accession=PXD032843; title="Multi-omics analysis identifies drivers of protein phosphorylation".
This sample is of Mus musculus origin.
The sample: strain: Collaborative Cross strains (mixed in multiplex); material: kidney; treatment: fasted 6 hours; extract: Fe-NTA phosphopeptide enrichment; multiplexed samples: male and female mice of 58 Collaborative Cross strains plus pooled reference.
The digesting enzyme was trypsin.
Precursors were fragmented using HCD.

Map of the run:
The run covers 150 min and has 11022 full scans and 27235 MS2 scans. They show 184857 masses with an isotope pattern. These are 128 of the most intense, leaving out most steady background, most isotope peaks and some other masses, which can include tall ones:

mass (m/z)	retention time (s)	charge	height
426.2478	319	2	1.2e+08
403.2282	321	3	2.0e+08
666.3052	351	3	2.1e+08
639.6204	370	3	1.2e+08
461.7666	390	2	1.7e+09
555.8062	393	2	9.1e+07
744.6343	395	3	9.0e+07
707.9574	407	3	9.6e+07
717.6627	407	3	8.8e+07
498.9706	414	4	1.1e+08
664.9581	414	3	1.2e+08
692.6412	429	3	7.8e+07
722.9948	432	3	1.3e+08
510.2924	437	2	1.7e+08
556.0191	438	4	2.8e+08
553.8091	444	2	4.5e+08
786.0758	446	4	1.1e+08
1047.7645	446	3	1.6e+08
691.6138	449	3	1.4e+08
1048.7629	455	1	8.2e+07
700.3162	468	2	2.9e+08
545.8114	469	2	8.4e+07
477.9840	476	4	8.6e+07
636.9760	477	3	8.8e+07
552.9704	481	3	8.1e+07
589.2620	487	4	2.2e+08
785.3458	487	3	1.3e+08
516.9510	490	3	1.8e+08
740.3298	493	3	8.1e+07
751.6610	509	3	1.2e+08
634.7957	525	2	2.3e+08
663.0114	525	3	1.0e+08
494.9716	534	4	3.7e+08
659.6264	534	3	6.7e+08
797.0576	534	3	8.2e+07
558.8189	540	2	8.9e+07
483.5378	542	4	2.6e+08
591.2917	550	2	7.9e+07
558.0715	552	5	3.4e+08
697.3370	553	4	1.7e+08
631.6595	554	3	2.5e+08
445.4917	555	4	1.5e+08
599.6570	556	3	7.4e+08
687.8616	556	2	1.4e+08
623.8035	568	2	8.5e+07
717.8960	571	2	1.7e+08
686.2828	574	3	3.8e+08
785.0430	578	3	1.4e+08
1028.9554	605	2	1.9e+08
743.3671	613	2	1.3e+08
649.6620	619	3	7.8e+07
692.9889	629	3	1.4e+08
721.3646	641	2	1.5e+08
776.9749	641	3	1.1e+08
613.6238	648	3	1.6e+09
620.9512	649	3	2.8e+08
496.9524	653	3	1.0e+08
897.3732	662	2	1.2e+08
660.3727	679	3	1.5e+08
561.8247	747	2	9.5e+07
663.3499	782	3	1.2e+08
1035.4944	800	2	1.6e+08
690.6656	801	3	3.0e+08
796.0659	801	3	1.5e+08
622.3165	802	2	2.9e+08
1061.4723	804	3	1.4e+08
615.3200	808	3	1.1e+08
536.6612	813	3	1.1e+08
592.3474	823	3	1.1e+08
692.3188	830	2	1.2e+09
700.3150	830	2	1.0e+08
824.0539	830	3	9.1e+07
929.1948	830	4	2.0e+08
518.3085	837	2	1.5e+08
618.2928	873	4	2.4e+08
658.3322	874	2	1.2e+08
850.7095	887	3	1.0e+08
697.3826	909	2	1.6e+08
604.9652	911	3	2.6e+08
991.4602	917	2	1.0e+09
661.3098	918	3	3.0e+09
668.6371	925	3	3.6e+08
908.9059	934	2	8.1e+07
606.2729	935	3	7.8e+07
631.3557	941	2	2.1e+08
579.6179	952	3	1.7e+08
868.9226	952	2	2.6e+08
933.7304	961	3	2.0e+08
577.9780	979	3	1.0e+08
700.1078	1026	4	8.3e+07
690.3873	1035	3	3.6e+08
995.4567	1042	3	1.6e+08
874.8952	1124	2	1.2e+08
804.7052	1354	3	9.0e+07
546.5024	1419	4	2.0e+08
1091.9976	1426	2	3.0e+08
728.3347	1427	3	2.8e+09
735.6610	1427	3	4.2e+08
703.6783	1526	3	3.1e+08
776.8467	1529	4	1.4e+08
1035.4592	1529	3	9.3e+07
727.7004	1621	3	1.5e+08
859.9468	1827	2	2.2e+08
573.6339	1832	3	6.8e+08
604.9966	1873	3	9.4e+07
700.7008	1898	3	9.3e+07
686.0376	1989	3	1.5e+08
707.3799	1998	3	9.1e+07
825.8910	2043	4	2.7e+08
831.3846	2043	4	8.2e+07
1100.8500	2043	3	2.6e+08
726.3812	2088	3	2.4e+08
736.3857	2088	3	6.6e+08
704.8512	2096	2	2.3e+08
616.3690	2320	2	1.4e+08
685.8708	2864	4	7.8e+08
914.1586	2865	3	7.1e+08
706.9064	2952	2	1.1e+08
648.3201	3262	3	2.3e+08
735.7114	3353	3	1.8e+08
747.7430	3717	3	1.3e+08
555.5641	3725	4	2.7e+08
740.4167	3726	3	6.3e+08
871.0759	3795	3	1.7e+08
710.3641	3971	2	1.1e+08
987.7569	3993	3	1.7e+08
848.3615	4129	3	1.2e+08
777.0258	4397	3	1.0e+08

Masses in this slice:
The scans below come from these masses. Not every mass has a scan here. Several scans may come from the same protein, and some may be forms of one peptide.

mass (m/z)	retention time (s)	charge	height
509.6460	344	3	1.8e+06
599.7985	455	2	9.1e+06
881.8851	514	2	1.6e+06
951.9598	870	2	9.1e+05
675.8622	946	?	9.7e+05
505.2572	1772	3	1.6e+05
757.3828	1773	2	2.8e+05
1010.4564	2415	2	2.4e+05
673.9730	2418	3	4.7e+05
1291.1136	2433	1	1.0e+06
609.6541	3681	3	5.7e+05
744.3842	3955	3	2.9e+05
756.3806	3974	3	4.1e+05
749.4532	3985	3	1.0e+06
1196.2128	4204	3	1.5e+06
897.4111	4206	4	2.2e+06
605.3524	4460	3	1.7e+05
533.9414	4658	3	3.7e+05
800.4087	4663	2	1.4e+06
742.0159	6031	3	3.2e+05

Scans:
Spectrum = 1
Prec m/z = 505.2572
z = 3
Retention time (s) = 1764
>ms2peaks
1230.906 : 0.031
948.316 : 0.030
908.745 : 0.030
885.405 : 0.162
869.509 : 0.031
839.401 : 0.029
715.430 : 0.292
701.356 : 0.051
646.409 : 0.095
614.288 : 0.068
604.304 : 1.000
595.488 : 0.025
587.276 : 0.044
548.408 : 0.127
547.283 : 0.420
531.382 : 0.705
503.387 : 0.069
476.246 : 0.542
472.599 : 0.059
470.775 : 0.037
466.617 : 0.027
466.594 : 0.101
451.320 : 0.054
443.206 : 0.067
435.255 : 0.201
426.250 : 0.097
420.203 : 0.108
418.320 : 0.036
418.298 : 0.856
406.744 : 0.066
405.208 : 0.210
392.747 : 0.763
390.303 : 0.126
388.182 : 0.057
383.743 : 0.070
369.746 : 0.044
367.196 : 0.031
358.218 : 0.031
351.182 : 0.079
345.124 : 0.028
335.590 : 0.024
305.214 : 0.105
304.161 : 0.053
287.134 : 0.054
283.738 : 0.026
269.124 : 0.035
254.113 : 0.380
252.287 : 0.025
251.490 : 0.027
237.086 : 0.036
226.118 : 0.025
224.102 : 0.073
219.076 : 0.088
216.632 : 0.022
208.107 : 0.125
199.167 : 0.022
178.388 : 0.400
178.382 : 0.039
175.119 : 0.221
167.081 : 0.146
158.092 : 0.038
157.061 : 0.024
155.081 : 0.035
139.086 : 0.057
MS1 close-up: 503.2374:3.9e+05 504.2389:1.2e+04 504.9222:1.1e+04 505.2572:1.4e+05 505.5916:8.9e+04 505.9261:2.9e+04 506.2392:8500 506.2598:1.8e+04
Rank 1: (+304.21)-LLDS(+79.97)PGAATER - firm
Annotation:
* 155.08 = int(PG)
* 158.09 = y1-NH3
* 175.12 = y1
* 226.12 = int(PGA)
* 287.13 = y2-NH3
* 304.16 = y2
* 305.21 = cleaved tag
* 351.18 = y7^2+
* 388.18 = y3-NH3
* 390.30 = a1
* 405.21 = y3
* 418.30 = b1
* 443.21 = y9-H3PO4^2+
* 472.60 = precursor-H3PO4^3+
* 476.25 = y4
* 503.39 = a2
* 531.38 = b2
* 547.28 = y5
* 587.28 = y6-NH3
* 604.30 = y6
* 646.41 = b3
* 701.36 = y7
* 715.43 = b4-H3PO4
* 869.51 = b6-H3PO4
* 885.41 = y9-H3PO4

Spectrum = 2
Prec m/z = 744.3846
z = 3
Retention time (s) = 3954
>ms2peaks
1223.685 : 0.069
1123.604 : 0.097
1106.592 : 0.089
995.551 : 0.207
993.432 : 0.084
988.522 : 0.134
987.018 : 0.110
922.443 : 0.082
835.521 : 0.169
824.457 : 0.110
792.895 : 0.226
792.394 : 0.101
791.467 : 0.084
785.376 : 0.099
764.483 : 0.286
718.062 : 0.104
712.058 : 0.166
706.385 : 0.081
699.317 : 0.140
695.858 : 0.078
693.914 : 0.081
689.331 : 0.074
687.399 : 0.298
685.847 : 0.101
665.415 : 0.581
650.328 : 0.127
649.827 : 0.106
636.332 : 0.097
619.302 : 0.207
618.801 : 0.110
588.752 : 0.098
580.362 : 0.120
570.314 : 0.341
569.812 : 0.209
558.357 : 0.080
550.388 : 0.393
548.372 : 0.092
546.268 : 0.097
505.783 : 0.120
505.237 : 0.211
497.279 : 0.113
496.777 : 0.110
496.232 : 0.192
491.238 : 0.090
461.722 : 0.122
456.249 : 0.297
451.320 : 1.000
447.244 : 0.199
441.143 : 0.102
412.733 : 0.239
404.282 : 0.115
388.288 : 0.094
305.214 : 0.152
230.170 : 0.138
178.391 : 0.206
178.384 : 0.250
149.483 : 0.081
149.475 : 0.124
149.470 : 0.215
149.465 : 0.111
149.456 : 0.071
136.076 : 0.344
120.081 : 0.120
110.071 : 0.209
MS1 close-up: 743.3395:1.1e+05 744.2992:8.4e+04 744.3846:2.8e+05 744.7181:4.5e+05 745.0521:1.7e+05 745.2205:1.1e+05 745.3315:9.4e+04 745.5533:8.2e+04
Rank 1: (+304.21)-S(+79.97)ALEHSVQC(+57.02)AVDVK(+304.21) - firm
Annotation:
* 110.07 = imm(H)
* 305.21 = cleaved tag
* 412.73 = b5-H3PO4^2+
* 451.32 = y1
* 456.25 = b6-H3PO4^2+
* 461.72 = b5^2+
* 496.23 = b6-H2O^2+
* 505.24 = b6^2+
* 505.78 = b7-H3PO4^2+
* 550.39 = y2
* 558.36 = b3-H3PO4
* 569.81 = b8-H3PO4^2+
* 618.80 = b8^2+
* 649.83 = b9-H3PO4^2+
* 650.33 = b9-H3PO4^2+ isotope
* 665.42 = y3
* 687.40 = b4-H3PO4
* 764.48 = y4
* 785.38 = b4
* 792.39 = b12-H3PO4^2+
* 824.46 = b5-H3PO4
* 835.52 = y5
* 922.44 = b5
* 995.55 = y6
* 1106.59 = y7-NH3
* 1123.60 = y7

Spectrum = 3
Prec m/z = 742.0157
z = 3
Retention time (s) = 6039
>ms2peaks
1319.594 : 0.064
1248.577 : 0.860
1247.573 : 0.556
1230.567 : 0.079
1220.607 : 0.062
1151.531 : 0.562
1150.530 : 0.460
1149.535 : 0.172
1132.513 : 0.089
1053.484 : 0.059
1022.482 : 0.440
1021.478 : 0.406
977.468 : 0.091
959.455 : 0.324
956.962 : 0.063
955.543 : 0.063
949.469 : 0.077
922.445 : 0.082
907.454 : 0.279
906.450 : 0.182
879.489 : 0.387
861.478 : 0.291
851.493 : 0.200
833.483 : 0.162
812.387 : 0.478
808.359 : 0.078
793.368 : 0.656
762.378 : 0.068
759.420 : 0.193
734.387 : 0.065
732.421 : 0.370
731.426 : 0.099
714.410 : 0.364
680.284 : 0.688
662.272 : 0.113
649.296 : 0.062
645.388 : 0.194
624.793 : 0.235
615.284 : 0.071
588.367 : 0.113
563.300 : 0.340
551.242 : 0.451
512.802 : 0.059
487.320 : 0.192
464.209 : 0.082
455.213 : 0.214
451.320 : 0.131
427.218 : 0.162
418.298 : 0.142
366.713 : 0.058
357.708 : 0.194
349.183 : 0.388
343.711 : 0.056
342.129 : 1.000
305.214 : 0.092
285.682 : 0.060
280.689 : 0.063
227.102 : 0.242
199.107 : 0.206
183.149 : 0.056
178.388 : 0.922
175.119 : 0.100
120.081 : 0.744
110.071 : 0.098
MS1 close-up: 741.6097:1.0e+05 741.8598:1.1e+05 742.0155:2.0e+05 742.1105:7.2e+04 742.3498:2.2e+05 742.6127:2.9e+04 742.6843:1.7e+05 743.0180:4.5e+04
Rank 1: (+304.21)-LS(+79.97)TGSFPEDLLESDSSR - fair / (+304.21)-LST(+79.97)GSFPEDLLESDSSR - speculative
Positional isomers that this scan does not fully resolve.
Annotation, assuming the first:
* 120.08 = imm(F)
* 175.12 = y1
* 199.11 = int(PE-CO)
* 227.10 = int(PE)
* 305.21 = cleaved tag
* 342.13 = int(PED)
* 349.18 = y3
* 418.30 = b1
* 455.21 = int(PEDL)
* 464.21 = y4
* 487.32 = b2-H3PO4
* 551.24 = y5
* 588.37 = b3-H3PO4
* 615.28 = y11-H2O^2+
* 645.39 = b4-H3PO4
* 662.27 = y6-H2O
* 680.28 = y6
* 732.42 = b5-H3PO4
* 793.37 = y7
* 812.39 = b5-H2O
* 879.49 = b6-H3PO4
* 906.45 = y8
* 949.47 = a6
* 959.46 = b6-H2O
* 977.47 = b6
* 1021.48 = y9
* 1022.48 = y9 isotope
* 1132.51 = y10-H2O
* 1150.53 = y10
* 1151.53 = y10 isotope
* 1220.61 = b9-H3PO4
* 1247.57 = y11

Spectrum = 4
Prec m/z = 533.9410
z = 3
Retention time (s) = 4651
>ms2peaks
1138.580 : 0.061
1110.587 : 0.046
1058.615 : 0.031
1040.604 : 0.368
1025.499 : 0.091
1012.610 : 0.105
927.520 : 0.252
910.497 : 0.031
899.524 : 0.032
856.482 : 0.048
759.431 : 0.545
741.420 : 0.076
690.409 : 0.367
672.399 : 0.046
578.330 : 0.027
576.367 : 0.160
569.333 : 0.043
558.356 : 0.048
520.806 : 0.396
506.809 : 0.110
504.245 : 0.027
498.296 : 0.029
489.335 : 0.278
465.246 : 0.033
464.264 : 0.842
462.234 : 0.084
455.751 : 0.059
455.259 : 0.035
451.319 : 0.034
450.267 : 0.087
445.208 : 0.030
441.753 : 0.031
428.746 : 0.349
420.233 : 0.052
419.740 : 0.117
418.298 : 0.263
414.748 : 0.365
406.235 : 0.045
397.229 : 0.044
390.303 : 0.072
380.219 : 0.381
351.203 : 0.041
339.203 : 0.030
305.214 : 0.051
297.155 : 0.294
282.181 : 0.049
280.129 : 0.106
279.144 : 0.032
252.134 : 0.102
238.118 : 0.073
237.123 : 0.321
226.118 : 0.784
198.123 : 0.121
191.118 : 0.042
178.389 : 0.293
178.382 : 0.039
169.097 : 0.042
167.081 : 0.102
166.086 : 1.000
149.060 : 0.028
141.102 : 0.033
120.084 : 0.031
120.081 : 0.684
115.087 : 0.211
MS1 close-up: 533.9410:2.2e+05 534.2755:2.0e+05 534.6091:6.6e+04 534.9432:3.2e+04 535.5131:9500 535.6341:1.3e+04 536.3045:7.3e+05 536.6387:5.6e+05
Rank 1: (+304.21)-LASNS(+79.97)PALPQAF - firm
Annotation:
* 120.08 = imm(F)
* 141.10 = int(PA-CO)
* 166.09 = y1
* 169.10 = int(PA)
* 198.12 = int(PQ-CO)
* 226.12 = int(PQ)
* 237.12 = y2
* 282.18 = int(PAL)
* 297.16 = int(PQA)
* 305.21 = cleaved tag
* 339.20 = int(LPQ)
* 390.30 = a1
* 418.30 = b1
* 445.21 = y4-NH3
* 462.23 = y4
* 489.34 = b2
* 558.36 = b3-H2O
* 576.37 = b3
* 578.33 = int(PALPQA)
* 672.40 = b4-H2O
* 690.41 = b4
* 759.43 = b5-H3PO4
* 856.48 = b6-H3PO4
* 927.52 = b7-H3PO4
* 1025.50 = b7
* 1040.60 = b8-H3PO4
* 1110.59 = a8
* 1138.58 = b8

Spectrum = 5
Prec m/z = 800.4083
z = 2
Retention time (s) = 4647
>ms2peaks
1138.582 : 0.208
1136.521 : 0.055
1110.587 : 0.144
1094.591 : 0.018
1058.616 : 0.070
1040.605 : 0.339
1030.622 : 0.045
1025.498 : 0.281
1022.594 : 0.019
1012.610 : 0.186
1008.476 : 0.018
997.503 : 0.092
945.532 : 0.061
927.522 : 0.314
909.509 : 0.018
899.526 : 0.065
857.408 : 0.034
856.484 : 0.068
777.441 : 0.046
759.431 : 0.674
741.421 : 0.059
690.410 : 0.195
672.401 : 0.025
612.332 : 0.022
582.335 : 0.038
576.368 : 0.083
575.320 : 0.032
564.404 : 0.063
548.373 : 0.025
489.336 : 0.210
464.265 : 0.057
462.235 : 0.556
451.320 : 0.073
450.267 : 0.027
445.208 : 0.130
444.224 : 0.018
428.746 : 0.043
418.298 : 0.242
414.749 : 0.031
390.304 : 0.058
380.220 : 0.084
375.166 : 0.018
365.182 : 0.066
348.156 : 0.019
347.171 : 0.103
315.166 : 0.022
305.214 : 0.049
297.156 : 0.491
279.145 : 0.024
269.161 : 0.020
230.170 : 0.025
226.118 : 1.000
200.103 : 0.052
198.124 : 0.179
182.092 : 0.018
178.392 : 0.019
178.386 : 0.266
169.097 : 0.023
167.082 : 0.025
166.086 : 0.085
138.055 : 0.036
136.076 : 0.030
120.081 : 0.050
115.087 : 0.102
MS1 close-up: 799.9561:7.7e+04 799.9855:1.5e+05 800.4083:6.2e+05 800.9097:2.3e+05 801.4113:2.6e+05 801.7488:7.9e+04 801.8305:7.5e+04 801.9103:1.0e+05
Same neutral mass as scan 4, in a different charge state and at about the same time. Shared peaks include that scan's b1, b2, b3, b4, b7, b8, y1 and y4.
Rank 1: (+304.21)-LASNS(+79.97)PALPQAF - firm
Annotation:
* 120.08 = imm(F)
* 166.09 = y1
* 169.10 = int(PA)
* 198.12 = int(PQ-CO)
* 200.10 = int(QA)
* 226.12 = int(PQ)
* 297.16 = int(PQA)
* 305.21 = cleaved tag
* 347.17 = y3-H2O
* 348.16 = y3-NH3
* 365.18 = y3
* 390.30 = a1
* 418.30 = b1
* 444.22 = y4-H2O
* 445.21 = y4-NH3
* 462.24 = y4
* 489.34 = b2
* 548.37 = a3
* 575.32 = y5
* 576.37 = b3
* 672.40 = b4-H2O
* 690.41 = b4
* 759.43 = b5-H3PO4
* 856.48 = b6-H3PO4
* 857.41 = b5
* 927.52 = b7-H3PO4
* 997.50 = a7
* 1008.48 = b7-NH3
* 1025.50 = b7
* 1040.61 = b8-H3PO4
* 1110.59 = a8
* 1138.58 = b8

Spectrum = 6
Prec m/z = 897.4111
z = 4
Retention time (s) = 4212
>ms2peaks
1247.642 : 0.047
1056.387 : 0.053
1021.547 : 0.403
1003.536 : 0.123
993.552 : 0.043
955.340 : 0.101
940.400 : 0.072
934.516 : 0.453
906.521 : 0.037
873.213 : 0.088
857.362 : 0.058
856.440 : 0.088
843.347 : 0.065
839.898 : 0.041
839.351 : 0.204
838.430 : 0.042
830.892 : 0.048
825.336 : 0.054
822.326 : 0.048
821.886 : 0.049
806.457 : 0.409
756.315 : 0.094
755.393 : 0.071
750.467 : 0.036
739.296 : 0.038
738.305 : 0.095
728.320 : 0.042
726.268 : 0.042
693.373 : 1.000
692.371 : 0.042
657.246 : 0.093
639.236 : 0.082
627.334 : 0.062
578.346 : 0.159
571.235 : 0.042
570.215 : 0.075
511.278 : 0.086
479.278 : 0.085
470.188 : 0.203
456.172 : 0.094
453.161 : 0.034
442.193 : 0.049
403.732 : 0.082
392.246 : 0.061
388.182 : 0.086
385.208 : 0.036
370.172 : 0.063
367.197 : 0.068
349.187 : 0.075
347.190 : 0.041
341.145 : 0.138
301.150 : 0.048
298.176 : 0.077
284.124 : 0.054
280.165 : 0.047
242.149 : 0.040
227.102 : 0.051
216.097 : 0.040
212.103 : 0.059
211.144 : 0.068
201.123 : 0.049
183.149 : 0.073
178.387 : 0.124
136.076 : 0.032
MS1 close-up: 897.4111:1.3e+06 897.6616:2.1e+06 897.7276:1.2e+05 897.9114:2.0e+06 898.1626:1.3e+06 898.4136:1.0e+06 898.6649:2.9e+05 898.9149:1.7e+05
Rank 1: (+304.21)-SSVDIQSPEGGDNSVPLSSIEQTPNEESS(+79.97)NV - fair / (+304.21)-SSVDIQSPEGGDNSVPLSSIEQTPNEES(+79.97)SNV - speculative
Positional isomers that this scan does not fully resolve.
Annotation, assuming the first:
* 183.15 = int(PL-CO)
* 201.12 = int(LS)
* 211.14 = int(PL)
* 212.10 = int(PN)
* 216.10 = int(QS)
* 227.10 = int(PE)
* 242.15 = int(IQ)
* 280.17 = int(PLS-H2O)
* 284.12 = int(PEG)
* 298.18 = int(PLS)
* 301.15 = y3-H3PO4
* 341.15 = int(PNE)
* 385.21 = int(PLSS)
* 388.18 = y4-H3PO4
* 392.25 = b1
* 442.19 = int(QSPE)
* 456.17 = int(PEGGD)
* 470.19 = int(PNEE)
* 479.28 = b2
* 570.22 = int(PEGGDN)
* 578.35 = b3
* 627.33 = int(PLSSIE)
* 693.37 = b4
* 806.46 = b5
* 857.36 = y8-H3PO4
* 906.52 = a6
* 934.52 = b6
* 955.34 = y8
* 993.55 = a7
* 1003.54 = b7-H2O
* 1021.55 = b7
* 1056.39 = y9
* 1247.64 = b9

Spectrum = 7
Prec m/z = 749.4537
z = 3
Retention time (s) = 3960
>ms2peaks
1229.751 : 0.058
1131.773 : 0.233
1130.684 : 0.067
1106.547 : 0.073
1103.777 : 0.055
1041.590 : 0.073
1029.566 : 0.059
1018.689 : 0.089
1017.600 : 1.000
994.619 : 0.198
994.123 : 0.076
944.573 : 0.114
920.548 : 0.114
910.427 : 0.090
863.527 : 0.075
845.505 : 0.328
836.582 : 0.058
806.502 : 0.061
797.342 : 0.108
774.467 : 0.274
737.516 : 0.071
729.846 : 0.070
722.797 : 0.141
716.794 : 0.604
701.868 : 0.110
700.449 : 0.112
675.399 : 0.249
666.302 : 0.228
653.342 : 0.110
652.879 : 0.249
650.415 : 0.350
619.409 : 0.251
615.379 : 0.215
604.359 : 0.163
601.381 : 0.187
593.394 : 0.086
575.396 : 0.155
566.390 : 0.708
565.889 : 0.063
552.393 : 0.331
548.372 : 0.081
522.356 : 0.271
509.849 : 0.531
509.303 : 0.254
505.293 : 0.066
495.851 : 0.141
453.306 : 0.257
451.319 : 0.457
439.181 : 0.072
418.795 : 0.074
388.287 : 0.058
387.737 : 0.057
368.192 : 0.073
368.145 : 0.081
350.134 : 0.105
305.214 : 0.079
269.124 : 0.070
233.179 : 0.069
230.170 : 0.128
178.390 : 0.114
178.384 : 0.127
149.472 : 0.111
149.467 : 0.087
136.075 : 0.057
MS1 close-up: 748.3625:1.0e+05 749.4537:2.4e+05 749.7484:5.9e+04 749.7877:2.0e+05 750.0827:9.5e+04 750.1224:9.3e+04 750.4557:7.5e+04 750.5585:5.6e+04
Rank 1: (+304.21)-K(+304.21)VS(+79.97)LLPGGGVGAAK(+304.21) - firm
Annotation:
* 269.12 = int(PGGG)
* 305.21 = cleaved tag
* 368.19 = int(PGGGV)
* 418.80 = b2^2+
* 451.32 = y1
* 453.31 = b3-H3PO4^2+
* 509.30 = y9^2+
* 509.85 = b4-H3PO4^2+
* 522.36 = y2
* 566.39 = b5-H3PO4^2+
* 593.39 = y3
* 615.38 = b5^2+
* 650.42 = y4
* 700.45 = b9-H3PO4^2+
* 716.79 = precursor-H3PO4^3+
* 737.52 = b1
* 806.50 = y6
* 836.58 = b2
* 863.53 = y7
* 920.55 = y8
* 1017.60 = y9
* 1018.69 = b4-H3PO4
* 1130.68 = y10
* 1131.77 = b5-H3PO4
* 1229.75 = b5

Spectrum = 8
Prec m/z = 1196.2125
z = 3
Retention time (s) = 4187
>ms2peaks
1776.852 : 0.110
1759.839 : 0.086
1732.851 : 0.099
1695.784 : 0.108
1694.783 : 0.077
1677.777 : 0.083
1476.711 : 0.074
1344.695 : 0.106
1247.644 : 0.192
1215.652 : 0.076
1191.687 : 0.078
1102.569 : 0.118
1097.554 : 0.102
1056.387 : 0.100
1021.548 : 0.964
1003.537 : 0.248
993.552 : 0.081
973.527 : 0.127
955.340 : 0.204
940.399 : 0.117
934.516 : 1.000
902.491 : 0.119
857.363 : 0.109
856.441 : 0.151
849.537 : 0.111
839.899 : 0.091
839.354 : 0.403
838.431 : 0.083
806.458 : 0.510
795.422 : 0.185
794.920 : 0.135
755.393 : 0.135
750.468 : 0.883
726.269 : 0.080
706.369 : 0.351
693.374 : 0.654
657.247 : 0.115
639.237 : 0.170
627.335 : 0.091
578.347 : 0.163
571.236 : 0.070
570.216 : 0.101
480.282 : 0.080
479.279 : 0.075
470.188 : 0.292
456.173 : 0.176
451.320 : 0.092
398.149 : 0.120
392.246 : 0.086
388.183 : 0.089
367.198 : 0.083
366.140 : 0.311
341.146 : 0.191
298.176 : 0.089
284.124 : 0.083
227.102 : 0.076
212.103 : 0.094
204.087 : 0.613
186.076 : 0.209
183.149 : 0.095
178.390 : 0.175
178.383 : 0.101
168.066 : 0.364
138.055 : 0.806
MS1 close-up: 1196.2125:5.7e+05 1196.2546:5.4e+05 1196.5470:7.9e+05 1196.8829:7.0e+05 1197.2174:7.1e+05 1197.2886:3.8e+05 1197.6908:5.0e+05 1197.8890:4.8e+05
Rank 1: (+304.21)-SSVDIQSPEGGDNSVPLSSIEQTPNEES(+79.97)SNV - tentative / (+304.21)-SSVDIQSPEGGDNSVPLSSIEQTPNEESS(+79.97)NV - speculative
Positional isomers that this scan does not fully resolve.
Annotation, assuming the first:
* 284.12 = int(PEG)
* 298.18 = int(PLS)
* 341.15 = int(PNE)
* 388.18 = y4-H3PO4
* 392.25 = b1
* 456.17 = int(PEGGD)
* 470.19 = int(PNEE)
* 479.28 = b2
* 570.22 = int(PEGGDN)
* 578.35 = b3
* 627.34 = int(PLSSIE)
* 693.37 = b4
* 806.46 = b5
* 857.36 = y8-H3PO4
* 934.52 = b6
* 955.34 = y8
* 993.55 = a7
* 1003.54 = b7-H2O
* 1021.55 = b7
* 1056.39 = y9
* 1247.64 = b9
* 1476.71 = b12
* 1677.78 = b14
* 1759.84 = b15-NH3
* 1776.85 = b15

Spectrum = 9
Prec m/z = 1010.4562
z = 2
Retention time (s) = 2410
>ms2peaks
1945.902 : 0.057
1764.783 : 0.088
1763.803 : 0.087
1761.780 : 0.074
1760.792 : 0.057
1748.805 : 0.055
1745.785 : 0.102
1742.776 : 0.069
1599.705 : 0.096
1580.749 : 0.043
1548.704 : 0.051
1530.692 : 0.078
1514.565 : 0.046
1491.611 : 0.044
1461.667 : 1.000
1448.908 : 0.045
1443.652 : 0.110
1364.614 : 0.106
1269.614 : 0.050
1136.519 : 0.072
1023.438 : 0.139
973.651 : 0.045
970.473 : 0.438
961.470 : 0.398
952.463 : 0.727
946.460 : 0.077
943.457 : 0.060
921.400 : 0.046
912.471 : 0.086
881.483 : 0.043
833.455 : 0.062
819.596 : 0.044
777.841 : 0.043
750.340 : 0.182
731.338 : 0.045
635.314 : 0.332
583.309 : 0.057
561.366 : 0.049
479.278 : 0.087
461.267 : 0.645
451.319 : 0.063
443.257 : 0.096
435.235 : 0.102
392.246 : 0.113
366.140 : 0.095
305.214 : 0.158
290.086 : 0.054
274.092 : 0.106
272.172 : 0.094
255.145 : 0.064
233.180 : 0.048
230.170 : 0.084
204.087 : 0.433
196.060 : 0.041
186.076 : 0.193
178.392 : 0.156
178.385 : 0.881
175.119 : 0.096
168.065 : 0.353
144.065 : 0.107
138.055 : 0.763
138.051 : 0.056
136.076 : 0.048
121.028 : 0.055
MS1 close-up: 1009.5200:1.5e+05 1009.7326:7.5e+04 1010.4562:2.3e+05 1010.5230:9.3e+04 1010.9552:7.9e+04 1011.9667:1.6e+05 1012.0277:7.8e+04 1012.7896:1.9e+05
Rank 1: (+304.21)-SS(+79.97)PPMLSADDAEYPR - firm
Annotation:
* 136.08 = imm(Y)
* 175.12 = y1
* 255.15 = y2-NH3
* 272.17 = y2
* 305.21 = cleaved tag
* 392.25 = b1
* 435.24 = y3
* 461.27 = b2-H3PO4
* 635.31 = y5
* 731.34 = y13^2+
* 750.34 = y6
* 961.47 = precursor-H3PO4^2+
* 1023.44 = y9
* 1136.52 = y10
* 1364.61 = y12
* 1443.65 = y13-H2O
* 1461.67 = y13
* 1530.69 = y14-H3PO4

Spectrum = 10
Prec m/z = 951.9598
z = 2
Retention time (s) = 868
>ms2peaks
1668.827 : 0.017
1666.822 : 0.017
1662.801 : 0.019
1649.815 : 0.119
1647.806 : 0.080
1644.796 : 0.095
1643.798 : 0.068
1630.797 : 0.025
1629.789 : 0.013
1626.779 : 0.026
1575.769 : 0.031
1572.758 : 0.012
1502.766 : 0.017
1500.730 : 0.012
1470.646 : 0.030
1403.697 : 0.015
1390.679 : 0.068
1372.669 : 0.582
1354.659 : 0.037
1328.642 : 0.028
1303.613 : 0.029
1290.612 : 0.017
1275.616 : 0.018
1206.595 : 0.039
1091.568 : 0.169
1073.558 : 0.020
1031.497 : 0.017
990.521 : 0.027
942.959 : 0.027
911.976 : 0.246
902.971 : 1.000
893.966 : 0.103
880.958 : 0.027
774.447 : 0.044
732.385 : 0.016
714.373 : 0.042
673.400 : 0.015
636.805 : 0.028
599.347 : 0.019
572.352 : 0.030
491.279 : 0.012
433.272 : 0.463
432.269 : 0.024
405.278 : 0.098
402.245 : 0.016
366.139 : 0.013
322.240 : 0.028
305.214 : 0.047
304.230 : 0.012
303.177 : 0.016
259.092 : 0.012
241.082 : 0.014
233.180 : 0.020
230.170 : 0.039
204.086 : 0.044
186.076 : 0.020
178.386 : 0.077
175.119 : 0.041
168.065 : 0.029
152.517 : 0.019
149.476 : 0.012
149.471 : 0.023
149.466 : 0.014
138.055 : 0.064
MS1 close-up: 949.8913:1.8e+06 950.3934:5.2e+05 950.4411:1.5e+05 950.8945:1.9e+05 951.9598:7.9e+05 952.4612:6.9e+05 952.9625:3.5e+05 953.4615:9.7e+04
Rank 1: (+304.21)-QPS(+79.97)DTSETTGLVQR - firm
Annotation:
* 175.12 = y1
* 303.18 = y2
* 305.21 = cleaved tag
* 402.25 = y3
* 405.28 = a1
* 433.27 = b1
* 572.35 = y5
* 599.35 = b3-H3PO4
* 673.40 = y6
* 714.37 = b4-H3PO4
* 774.45 = y7
* 902.97 = precursor-H3PO4^2+
* 942.96 = precursor-H2O^2+
* 990.52 = y9
* 1031.50 = b7-H3PO4
* 1073.56 = y10-H2O
* 1091.57 = y10
* 1206.60 = y11
* 1275.62 = y12-H3PO4
* 1290.61 = b10-H3PO4
* 1372.67 = y13-H3PO4
* 1403.70 = b11-H3PO4
* 1470.65 = y13
* 1502.77 = b12-H3PO4

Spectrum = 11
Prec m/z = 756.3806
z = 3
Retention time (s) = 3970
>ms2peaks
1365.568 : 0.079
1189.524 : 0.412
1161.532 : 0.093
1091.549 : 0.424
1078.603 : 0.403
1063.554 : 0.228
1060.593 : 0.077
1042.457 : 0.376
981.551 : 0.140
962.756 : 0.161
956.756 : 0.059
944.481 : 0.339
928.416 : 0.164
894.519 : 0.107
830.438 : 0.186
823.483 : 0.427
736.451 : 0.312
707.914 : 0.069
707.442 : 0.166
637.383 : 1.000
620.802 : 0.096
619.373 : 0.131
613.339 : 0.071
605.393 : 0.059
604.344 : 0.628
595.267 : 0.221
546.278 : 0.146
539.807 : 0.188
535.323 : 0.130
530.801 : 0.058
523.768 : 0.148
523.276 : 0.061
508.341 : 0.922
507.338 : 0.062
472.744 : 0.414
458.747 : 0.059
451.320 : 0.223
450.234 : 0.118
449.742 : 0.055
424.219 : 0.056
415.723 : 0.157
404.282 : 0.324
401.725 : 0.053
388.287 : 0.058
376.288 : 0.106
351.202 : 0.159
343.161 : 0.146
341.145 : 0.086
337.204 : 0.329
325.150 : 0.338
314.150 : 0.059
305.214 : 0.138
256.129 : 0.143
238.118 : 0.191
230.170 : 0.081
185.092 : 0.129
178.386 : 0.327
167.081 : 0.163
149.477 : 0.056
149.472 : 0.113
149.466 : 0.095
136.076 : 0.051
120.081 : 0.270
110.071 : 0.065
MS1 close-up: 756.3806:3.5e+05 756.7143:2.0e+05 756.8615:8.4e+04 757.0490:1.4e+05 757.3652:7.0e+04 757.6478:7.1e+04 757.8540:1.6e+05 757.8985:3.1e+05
Rank 1: (+304.21)-VMS(+79.97)PENFPSASVEGK(+304.21) - firm
Annotation:
* 120.08 = imm(F)
* 167.08 = int(PS-H2O)
* 185.09 = int(PS)
* 238.12 = int(PSA-H2O)
* 256.13 = int(PSA)
* 305.21 = cleaved tag
* 341.15 = int(PEN)
* 343.16 = int(PSAS)
* 376.29 = a1
* 404.28 = b1
* 451.32 = y1
* 508.34 = y2
* 530.80 = y8-H2O^2+
* 535.32 = b2
* 539.81 = y8^2+
* 604.34 = b3-H3PO4
* 613.34 = y9^2+
* 619.37 = y3-H2O
* 637.38 = y3
* 736.45 = y4
* 823.48 = y5
* 830.44 = b5-H3PO4
* 894.52 = y6
* 928.42 = b5
* 944.48 = b6-H3PO4
* 981.55 = y7
* 1042.46 = b6
* 1060.59 = y8-H2O
* 1078.60 = y8
* 1091.55 = b7-H3PO4
* 1161.53 = a7
* 1189.52 = b7

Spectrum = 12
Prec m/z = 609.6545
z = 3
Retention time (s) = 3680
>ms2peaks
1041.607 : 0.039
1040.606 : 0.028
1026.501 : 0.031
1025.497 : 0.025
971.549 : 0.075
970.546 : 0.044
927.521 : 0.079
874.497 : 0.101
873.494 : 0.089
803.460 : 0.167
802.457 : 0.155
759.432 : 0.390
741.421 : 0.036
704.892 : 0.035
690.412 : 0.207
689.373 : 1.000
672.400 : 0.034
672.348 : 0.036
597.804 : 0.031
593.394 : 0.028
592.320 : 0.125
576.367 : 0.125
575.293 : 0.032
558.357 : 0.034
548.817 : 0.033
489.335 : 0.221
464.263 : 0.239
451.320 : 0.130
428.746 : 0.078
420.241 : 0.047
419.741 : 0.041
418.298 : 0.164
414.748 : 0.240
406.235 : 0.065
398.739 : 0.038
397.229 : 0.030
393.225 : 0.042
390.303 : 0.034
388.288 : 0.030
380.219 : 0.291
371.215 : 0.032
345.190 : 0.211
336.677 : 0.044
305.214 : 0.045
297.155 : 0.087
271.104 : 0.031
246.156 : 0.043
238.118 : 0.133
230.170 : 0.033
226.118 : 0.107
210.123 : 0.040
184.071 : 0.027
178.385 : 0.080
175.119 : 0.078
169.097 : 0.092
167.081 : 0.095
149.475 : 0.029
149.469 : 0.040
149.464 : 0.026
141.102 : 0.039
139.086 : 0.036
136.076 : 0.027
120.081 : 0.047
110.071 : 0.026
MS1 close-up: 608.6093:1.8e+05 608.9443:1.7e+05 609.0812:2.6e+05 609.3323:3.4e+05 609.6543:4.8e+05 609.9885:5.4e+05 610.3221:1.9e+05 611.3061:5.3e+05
Relative to scan 5, this peptide measures about 227.14 Da heavier. The peaks in common include that scan's b1, b2, b3, b4 and b7. Moved by the same mass: scan 5's y1 to 393.23 (y3 here), y3 to 592.32 (y5 here), y4 to 689.37 (y6 here), y5 to 802.46 (y7 here).
Rank 1: (+304.21)-LASNS(+79.97)PALPQAFAR - firm
Annotation:
* 120.08 = imm(F)
* 141.10 = int(PA-CO)
* 169.10 = int(PA)
* 175.12 = y1
* 226.12 = int(PQ)
* 246.16 = y2
* 297.16 = int(PQA)
* 305.21 = cleaved tag
* 336.68 = y6-NH3^2+
* 345.19 = y6^2+
* 390.30 = a1
* 393.23 = y3
* 418.30 = b1
* 464.26 = y4
* 489.34 = b2
* 558.36 = b3-H2O
* 575.29 = y5-NH3
* 576.37 = b3
* 592.32 = y5
* 672.35 = y6-NH3
* 672.40 = b4-H2O
* 689.37 = y6
* 690.41 = b4
* 759.43 = b5-H3PO4
* 802.46 = y7
* 873.49 = y8
* 927.52 = b7-H3PO4
* 970.55 = y9
* 1025.50 = b7
* 1026.50 = b7 isotope
* 1040.61 = b8-H3PO4

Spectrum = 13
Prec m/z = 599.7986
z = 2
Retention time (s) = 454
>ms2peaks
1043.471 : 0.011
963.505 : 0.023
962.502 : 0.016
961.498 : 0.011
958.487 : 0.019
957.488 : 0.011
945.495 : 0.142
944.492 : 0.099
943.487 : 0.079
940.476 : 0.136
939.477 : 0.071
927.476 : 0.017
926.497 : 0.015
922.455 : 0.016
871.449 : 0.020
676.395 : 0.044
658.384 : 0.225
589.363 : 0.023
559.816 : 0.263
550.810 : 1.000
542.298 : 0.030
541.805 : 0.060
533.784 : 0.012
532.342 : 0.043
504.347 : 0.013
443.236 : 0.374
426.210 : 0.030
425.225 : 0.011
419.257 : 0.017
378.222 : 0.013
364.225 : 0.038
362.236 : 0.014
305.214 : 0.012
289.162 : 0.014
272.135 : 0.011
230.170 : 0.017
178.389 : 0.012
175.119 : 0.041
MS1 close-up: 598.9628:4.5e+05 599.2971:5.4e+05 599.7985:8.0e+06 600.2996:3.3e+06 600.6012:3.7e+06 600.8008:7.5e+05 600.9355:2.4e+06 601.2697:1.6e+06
Rank 1: (+304.21)-GGLGS(+79.97)PGNR - firm
Annotation:
* 175.12 = y1
* 272.14 = y2-NH3
* 289.16 = y2
* 305.21 = cleaved tag
* 362.24 = b1
* 419.26 = b2
* 425.23 = y4-H2O
* 426.21 = y4-NH3
* 443.24 = y4
* 504.35 = a3
* 532.34 = b3
* 550.81 = precursor-H3PO4^2+
* 589.36 = b4
* 658.38 = b5-H3PO4
* 926.50 = b8-H3PO4

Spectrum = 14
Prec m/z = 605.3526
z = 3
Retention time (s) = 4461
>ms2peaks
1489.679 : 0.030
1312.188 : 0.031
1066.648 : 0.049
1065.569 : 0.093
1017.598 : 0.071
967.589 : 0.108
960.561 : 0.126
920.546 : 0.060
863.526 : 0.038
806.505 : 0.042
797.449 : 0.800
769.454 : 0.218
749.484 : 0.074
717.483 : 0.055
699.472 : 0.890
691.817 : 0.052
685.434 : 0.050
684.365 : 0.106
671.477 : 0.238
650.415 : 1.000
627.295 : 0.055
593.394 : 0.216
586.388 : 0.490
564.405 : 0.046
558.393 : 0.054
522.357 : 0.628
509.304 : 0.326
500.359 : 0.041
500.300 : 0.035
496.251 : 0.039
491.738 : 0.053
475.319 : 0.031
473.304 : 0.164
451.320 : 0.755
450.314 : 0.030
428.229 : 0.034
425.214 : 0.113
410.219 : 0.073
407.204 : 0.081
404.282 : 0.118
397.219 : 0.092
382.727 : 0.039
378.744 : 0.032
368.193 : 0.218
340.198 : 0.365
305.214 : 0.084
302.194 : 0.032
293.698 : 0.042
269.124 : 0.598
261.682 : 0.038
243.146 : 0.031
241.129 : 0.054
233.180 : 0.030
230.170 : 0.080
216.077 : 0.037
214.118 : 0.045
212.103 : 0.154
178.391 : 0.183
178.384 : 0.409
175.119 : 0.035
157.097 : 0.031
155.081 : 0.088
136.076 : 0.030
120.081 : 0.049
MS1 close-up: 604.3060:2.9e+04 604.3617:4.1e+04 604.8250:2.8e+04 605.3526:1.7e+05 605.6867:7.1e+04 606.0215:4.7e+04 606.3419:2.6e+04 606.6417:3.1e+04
Relative to scan 7, the neutral mass is about 432.30 Da lighter. Recurring here: that scan's y2, y3, y4, y6, y7, y8, y9 and y9^2+. Moved by the same mass: that scan's b2 to 404.28 (b1 here), b5 to 797.45 (b4 here).
Rank 1: (+304.21)-VS(+79.97)LLPGGGVGAAK(+304.21) - firm
Annotation:
* 155.08 = int(PG)
* 157.10 = int(GV)
* 212.10 = int(PGG)
* 214.12 = int(GGV)
* 261.68 = y2^2+
* 269.12 = int(PGGG)
* 305.21 = cleaved tag
* 368.19 = int(PGGGV)
* 404.28 = b1
* 425.21 = int(PGGGVG)
* 451.32 = y1
* 473.30 = b2-H3PO4
* 509.30 = y9^2+
* 522.36 = y2
* 586.39 = b3-H3PO4
* 593.39 = y3
* 650.42 = y4
* 684.37 = b3
* 699.47 = b4-H3PO4
* 749.48 = y5
* 769.45 = a4
* 797.45 = b4
* 806.51 = y6
* 863.53 = y7
* 920.55 = y8
* 967.59 = b8-H3PO4
* 1017.60 = y9
* 1065.57 = b8
* 1066.65 = b9-H3PO4

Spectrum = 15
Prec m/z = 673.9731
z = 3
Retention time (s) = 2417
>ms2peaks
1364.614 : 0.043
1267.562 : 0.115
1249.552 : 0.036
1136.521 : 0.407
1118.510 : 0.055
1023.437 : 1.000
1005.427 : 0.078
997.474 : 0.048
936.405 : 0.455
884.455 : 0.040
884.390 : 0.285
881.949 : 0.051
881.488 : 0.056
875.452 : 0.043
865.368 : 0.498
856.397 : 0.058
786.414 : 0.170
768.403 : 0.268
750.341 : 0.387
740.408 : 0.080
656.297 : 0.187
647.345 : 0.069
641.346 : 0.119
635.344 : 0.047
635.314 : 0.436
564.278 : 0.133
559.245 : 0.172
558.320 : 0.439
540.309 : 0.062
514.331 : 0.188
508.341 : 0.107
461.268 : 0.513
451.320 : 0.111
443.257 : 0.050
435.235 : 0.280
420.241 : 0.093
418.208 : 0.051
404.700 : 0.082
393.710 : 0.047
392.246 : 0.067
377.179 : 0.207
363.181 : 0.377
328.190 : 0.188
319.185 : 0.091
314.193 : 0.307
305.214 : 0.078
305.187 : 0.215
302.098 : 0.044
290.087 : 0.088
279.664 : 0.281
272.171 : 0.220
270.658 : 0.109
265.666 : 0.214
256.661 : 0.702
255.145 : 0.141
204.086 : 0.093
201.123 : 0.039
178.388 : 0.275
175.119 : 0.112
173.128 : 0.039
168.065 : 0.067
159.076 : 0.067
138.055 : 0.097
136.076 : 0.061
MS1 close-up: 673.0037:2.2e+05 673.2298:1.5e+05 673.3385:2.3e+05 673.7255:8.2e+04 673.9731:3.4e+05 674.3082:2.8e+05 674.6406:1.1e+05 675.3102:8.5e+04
Same neutral mass as scan 9, at another charge and at about the same time. Recurring here: scan 9's y1, y2, y3, y5, y6, y9, y10 and y12.
Rank 1: (+304.21)-SS(+79.97)PPMLSADDAEYPR - good
Annotation:
* 136.08 = imm(Y)
* 159.08 = int(SA)
* 173.13 = int(LS-CO)
* 175.12 = y1
* 201.12 = int(LS)
* 255.15 = y2-NH3
* 272.17 = y2
* 302.10 = int(ADD)
* 305.21 = cleaved tag
* 392.25 = b1
* 418.21 = y3-NH3
* 435.24 = y3
* 461.27 = b2-H3PO4
* 558.32 = b3-H3PO4
* 559.25 = b2
* 564.28 = y4
* 635.31 = y5
* 656.30 = b3
* 750.34 = y6
* 786.41 = b5-H3PO4
* 856.40 = a5
* 865.37 = y7
* 884.39 = b5
* 936.41 = y8
* 997.47 = b6
* 1005.43 = y9-H2O
* 1023.44 = y9
* 1118.51 = y10-H2O
* 1136.52 = y10
* 1249.55 = y11-H2O
* 1267.56 = y11
* 1364.61 = y12

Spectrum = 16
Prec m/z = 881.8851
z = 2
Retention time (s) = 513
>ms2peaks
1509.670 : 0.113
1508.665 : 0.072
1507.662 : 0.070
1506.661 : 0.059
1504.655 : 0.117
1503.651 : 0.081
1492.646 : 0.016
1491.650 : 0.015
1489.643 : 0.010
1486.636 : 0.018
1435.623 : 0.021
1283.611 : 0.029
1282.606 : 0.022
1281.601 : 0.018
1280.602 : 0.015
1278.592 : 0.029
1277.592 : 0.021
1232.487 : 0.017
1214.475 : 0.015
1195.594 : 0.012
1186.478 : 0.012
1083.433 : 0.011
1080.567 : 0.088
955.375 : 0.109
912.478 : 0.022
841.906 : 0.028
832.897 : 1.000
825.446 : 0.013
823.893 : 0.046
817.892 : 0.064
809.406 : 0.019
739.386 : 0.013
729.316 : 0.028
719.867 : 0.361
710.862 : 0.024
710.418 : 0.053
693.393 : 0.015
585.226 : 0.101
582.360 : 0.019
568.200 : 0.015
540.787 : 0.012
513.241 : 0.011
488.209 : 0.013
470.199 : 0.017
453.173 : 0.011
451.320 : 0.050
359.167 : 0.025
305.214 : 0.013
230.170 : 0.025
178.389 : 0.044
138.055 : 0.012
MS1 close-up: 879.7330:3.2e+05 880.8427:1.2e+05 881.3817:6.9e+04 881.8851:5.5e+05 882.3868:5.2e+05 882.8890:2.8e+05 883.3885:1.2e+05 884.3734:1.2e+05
Rank 1: (+42.01)-S(+79.97)DSRDPASDQMK(+304.21) - tentative / (+42.01)-SDS(+79.97)RDPASDQMK(+304.21) - tentative
Positional isomers that this scan does not fully resolve.
Annotation, assuming the first:
* 305.21 = cleaved tag
* 359.17 = int(DSR)
* 451.32 = y1
* 470.20 = b4-H3PO4
* 540.79 = y7^2+
* 582.36 = y2
* 585.23 = b5-H3PO4
* 693.39 = y3-NH3
* 710.42 = y3
* 710.86 = y10-H2O^2+
* 719.87 = y10^2+
* 825.45 = y4
* 832.90 = precursor-H3PO4^2+
* 912.48 = y5
* 955.38 = b9-H3PO4
* 1080.57 = y7
* 1083.43 = b10-H3PO4
* 1195.59 = y8
* 1214.48 = b11-H3PO4

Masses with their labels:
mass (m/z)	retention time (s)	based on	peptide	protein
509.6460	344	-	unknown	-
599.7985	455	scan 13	(+304.21)-GGLGS(+79.97)PGNR	Ush1c
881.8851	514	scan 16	(+42.01)-S(+79.97)DSRDPASDQMK(+304.21) (site uncertain)	Cat
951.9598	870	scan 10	(+304.21)-QPS(+79.97)DTSETTGLVQR	Arhgef11
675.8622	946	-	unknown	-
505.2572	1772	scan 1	(+304.21)-LLDS(+79.97)PGAATER	Chd9
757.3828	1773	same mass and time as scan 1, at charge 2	(+304.21)-LLDS(+79.97)PGAATER	Chd9
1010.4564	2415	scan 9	(+304.21)-SS(+79.97)PPMLSADDAEYPR	Srcin1
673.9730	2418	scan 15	(+304.21)-SS(+79.97)PPMLSADDAEYPR	Srcin1
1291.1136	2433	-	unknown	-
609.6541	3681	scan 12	(+304.21)-LASNS(+79.97)PALPQAFAR	Psmd9
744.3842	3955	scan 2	(+304.21)-S(+79.97)ALEHSVQC(+57.02)AVDVK(+304.21)	Cat
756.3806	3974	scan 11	(+304.21)-VMS(+79.97)PENFPSASVEGK(+304.21)	Chd9
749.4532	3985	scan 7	(+304.21)-K(+304.21)VS(+79.97)LLPGGGVGAAK(+304.21)	Arhgef11
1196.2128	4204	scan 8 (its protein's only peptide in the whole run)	(+304.21)-SSVDIQSPEGGDNSVPLSSIEQTPNEES(+79.97)SNV (site uncertain)	Gypa (rests on one peptide)
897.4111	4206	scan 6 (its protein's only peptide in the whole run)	(+304.21)-SSVDIQSPEGGDNSVPLSSIEQTPNEESS(+79.97)NV (site uncertain)	Gypa (rests on one peptide)
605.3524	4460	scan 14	(+304.21)-VS(+79.97)LLPGGGVGAAK(+304.21)	Arhgef11
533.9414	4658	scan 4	(+304.21)-LASNS(+79.97)PALPQAF	Psmd9
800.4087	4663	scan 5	(+304.21)-LASNS(+79.97)PALPQAF	Psmd9
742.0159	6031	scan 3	(+304.21)-LS(+79.97)TGSFPEDLLESDSSR (site uncertain)	Arhgef11

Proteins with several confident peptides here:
- Scans 1 and 11: 2 peptides of Chromodomain-helicase-DNA-binding protein 9 (Chd9, Q8BYH8). These scans cover residues 547-561 and 2299-2309 of its 2885 residues.
- Scans 2 and 16: 2 peptides of Catalase (Cat, P24270). These scans cover residues 2-13 and 417-430 of its 527 residues.
- Scans 3, 7, 10 and 14: 4 peptides of Rho guanine nucleotide exchange factor 11 (Arhgef11, Q68FM7). These scans cover residues 33-46, 618-634 and 1351-1364 of its 1552 residues.
- Scans 4, 5 and 12: 2 peptides of 26S proteasome non-ATPase regulatory subunit 9 (Psmd9, Q3THC1). These scans cover residues 124-137 of its 222 residues.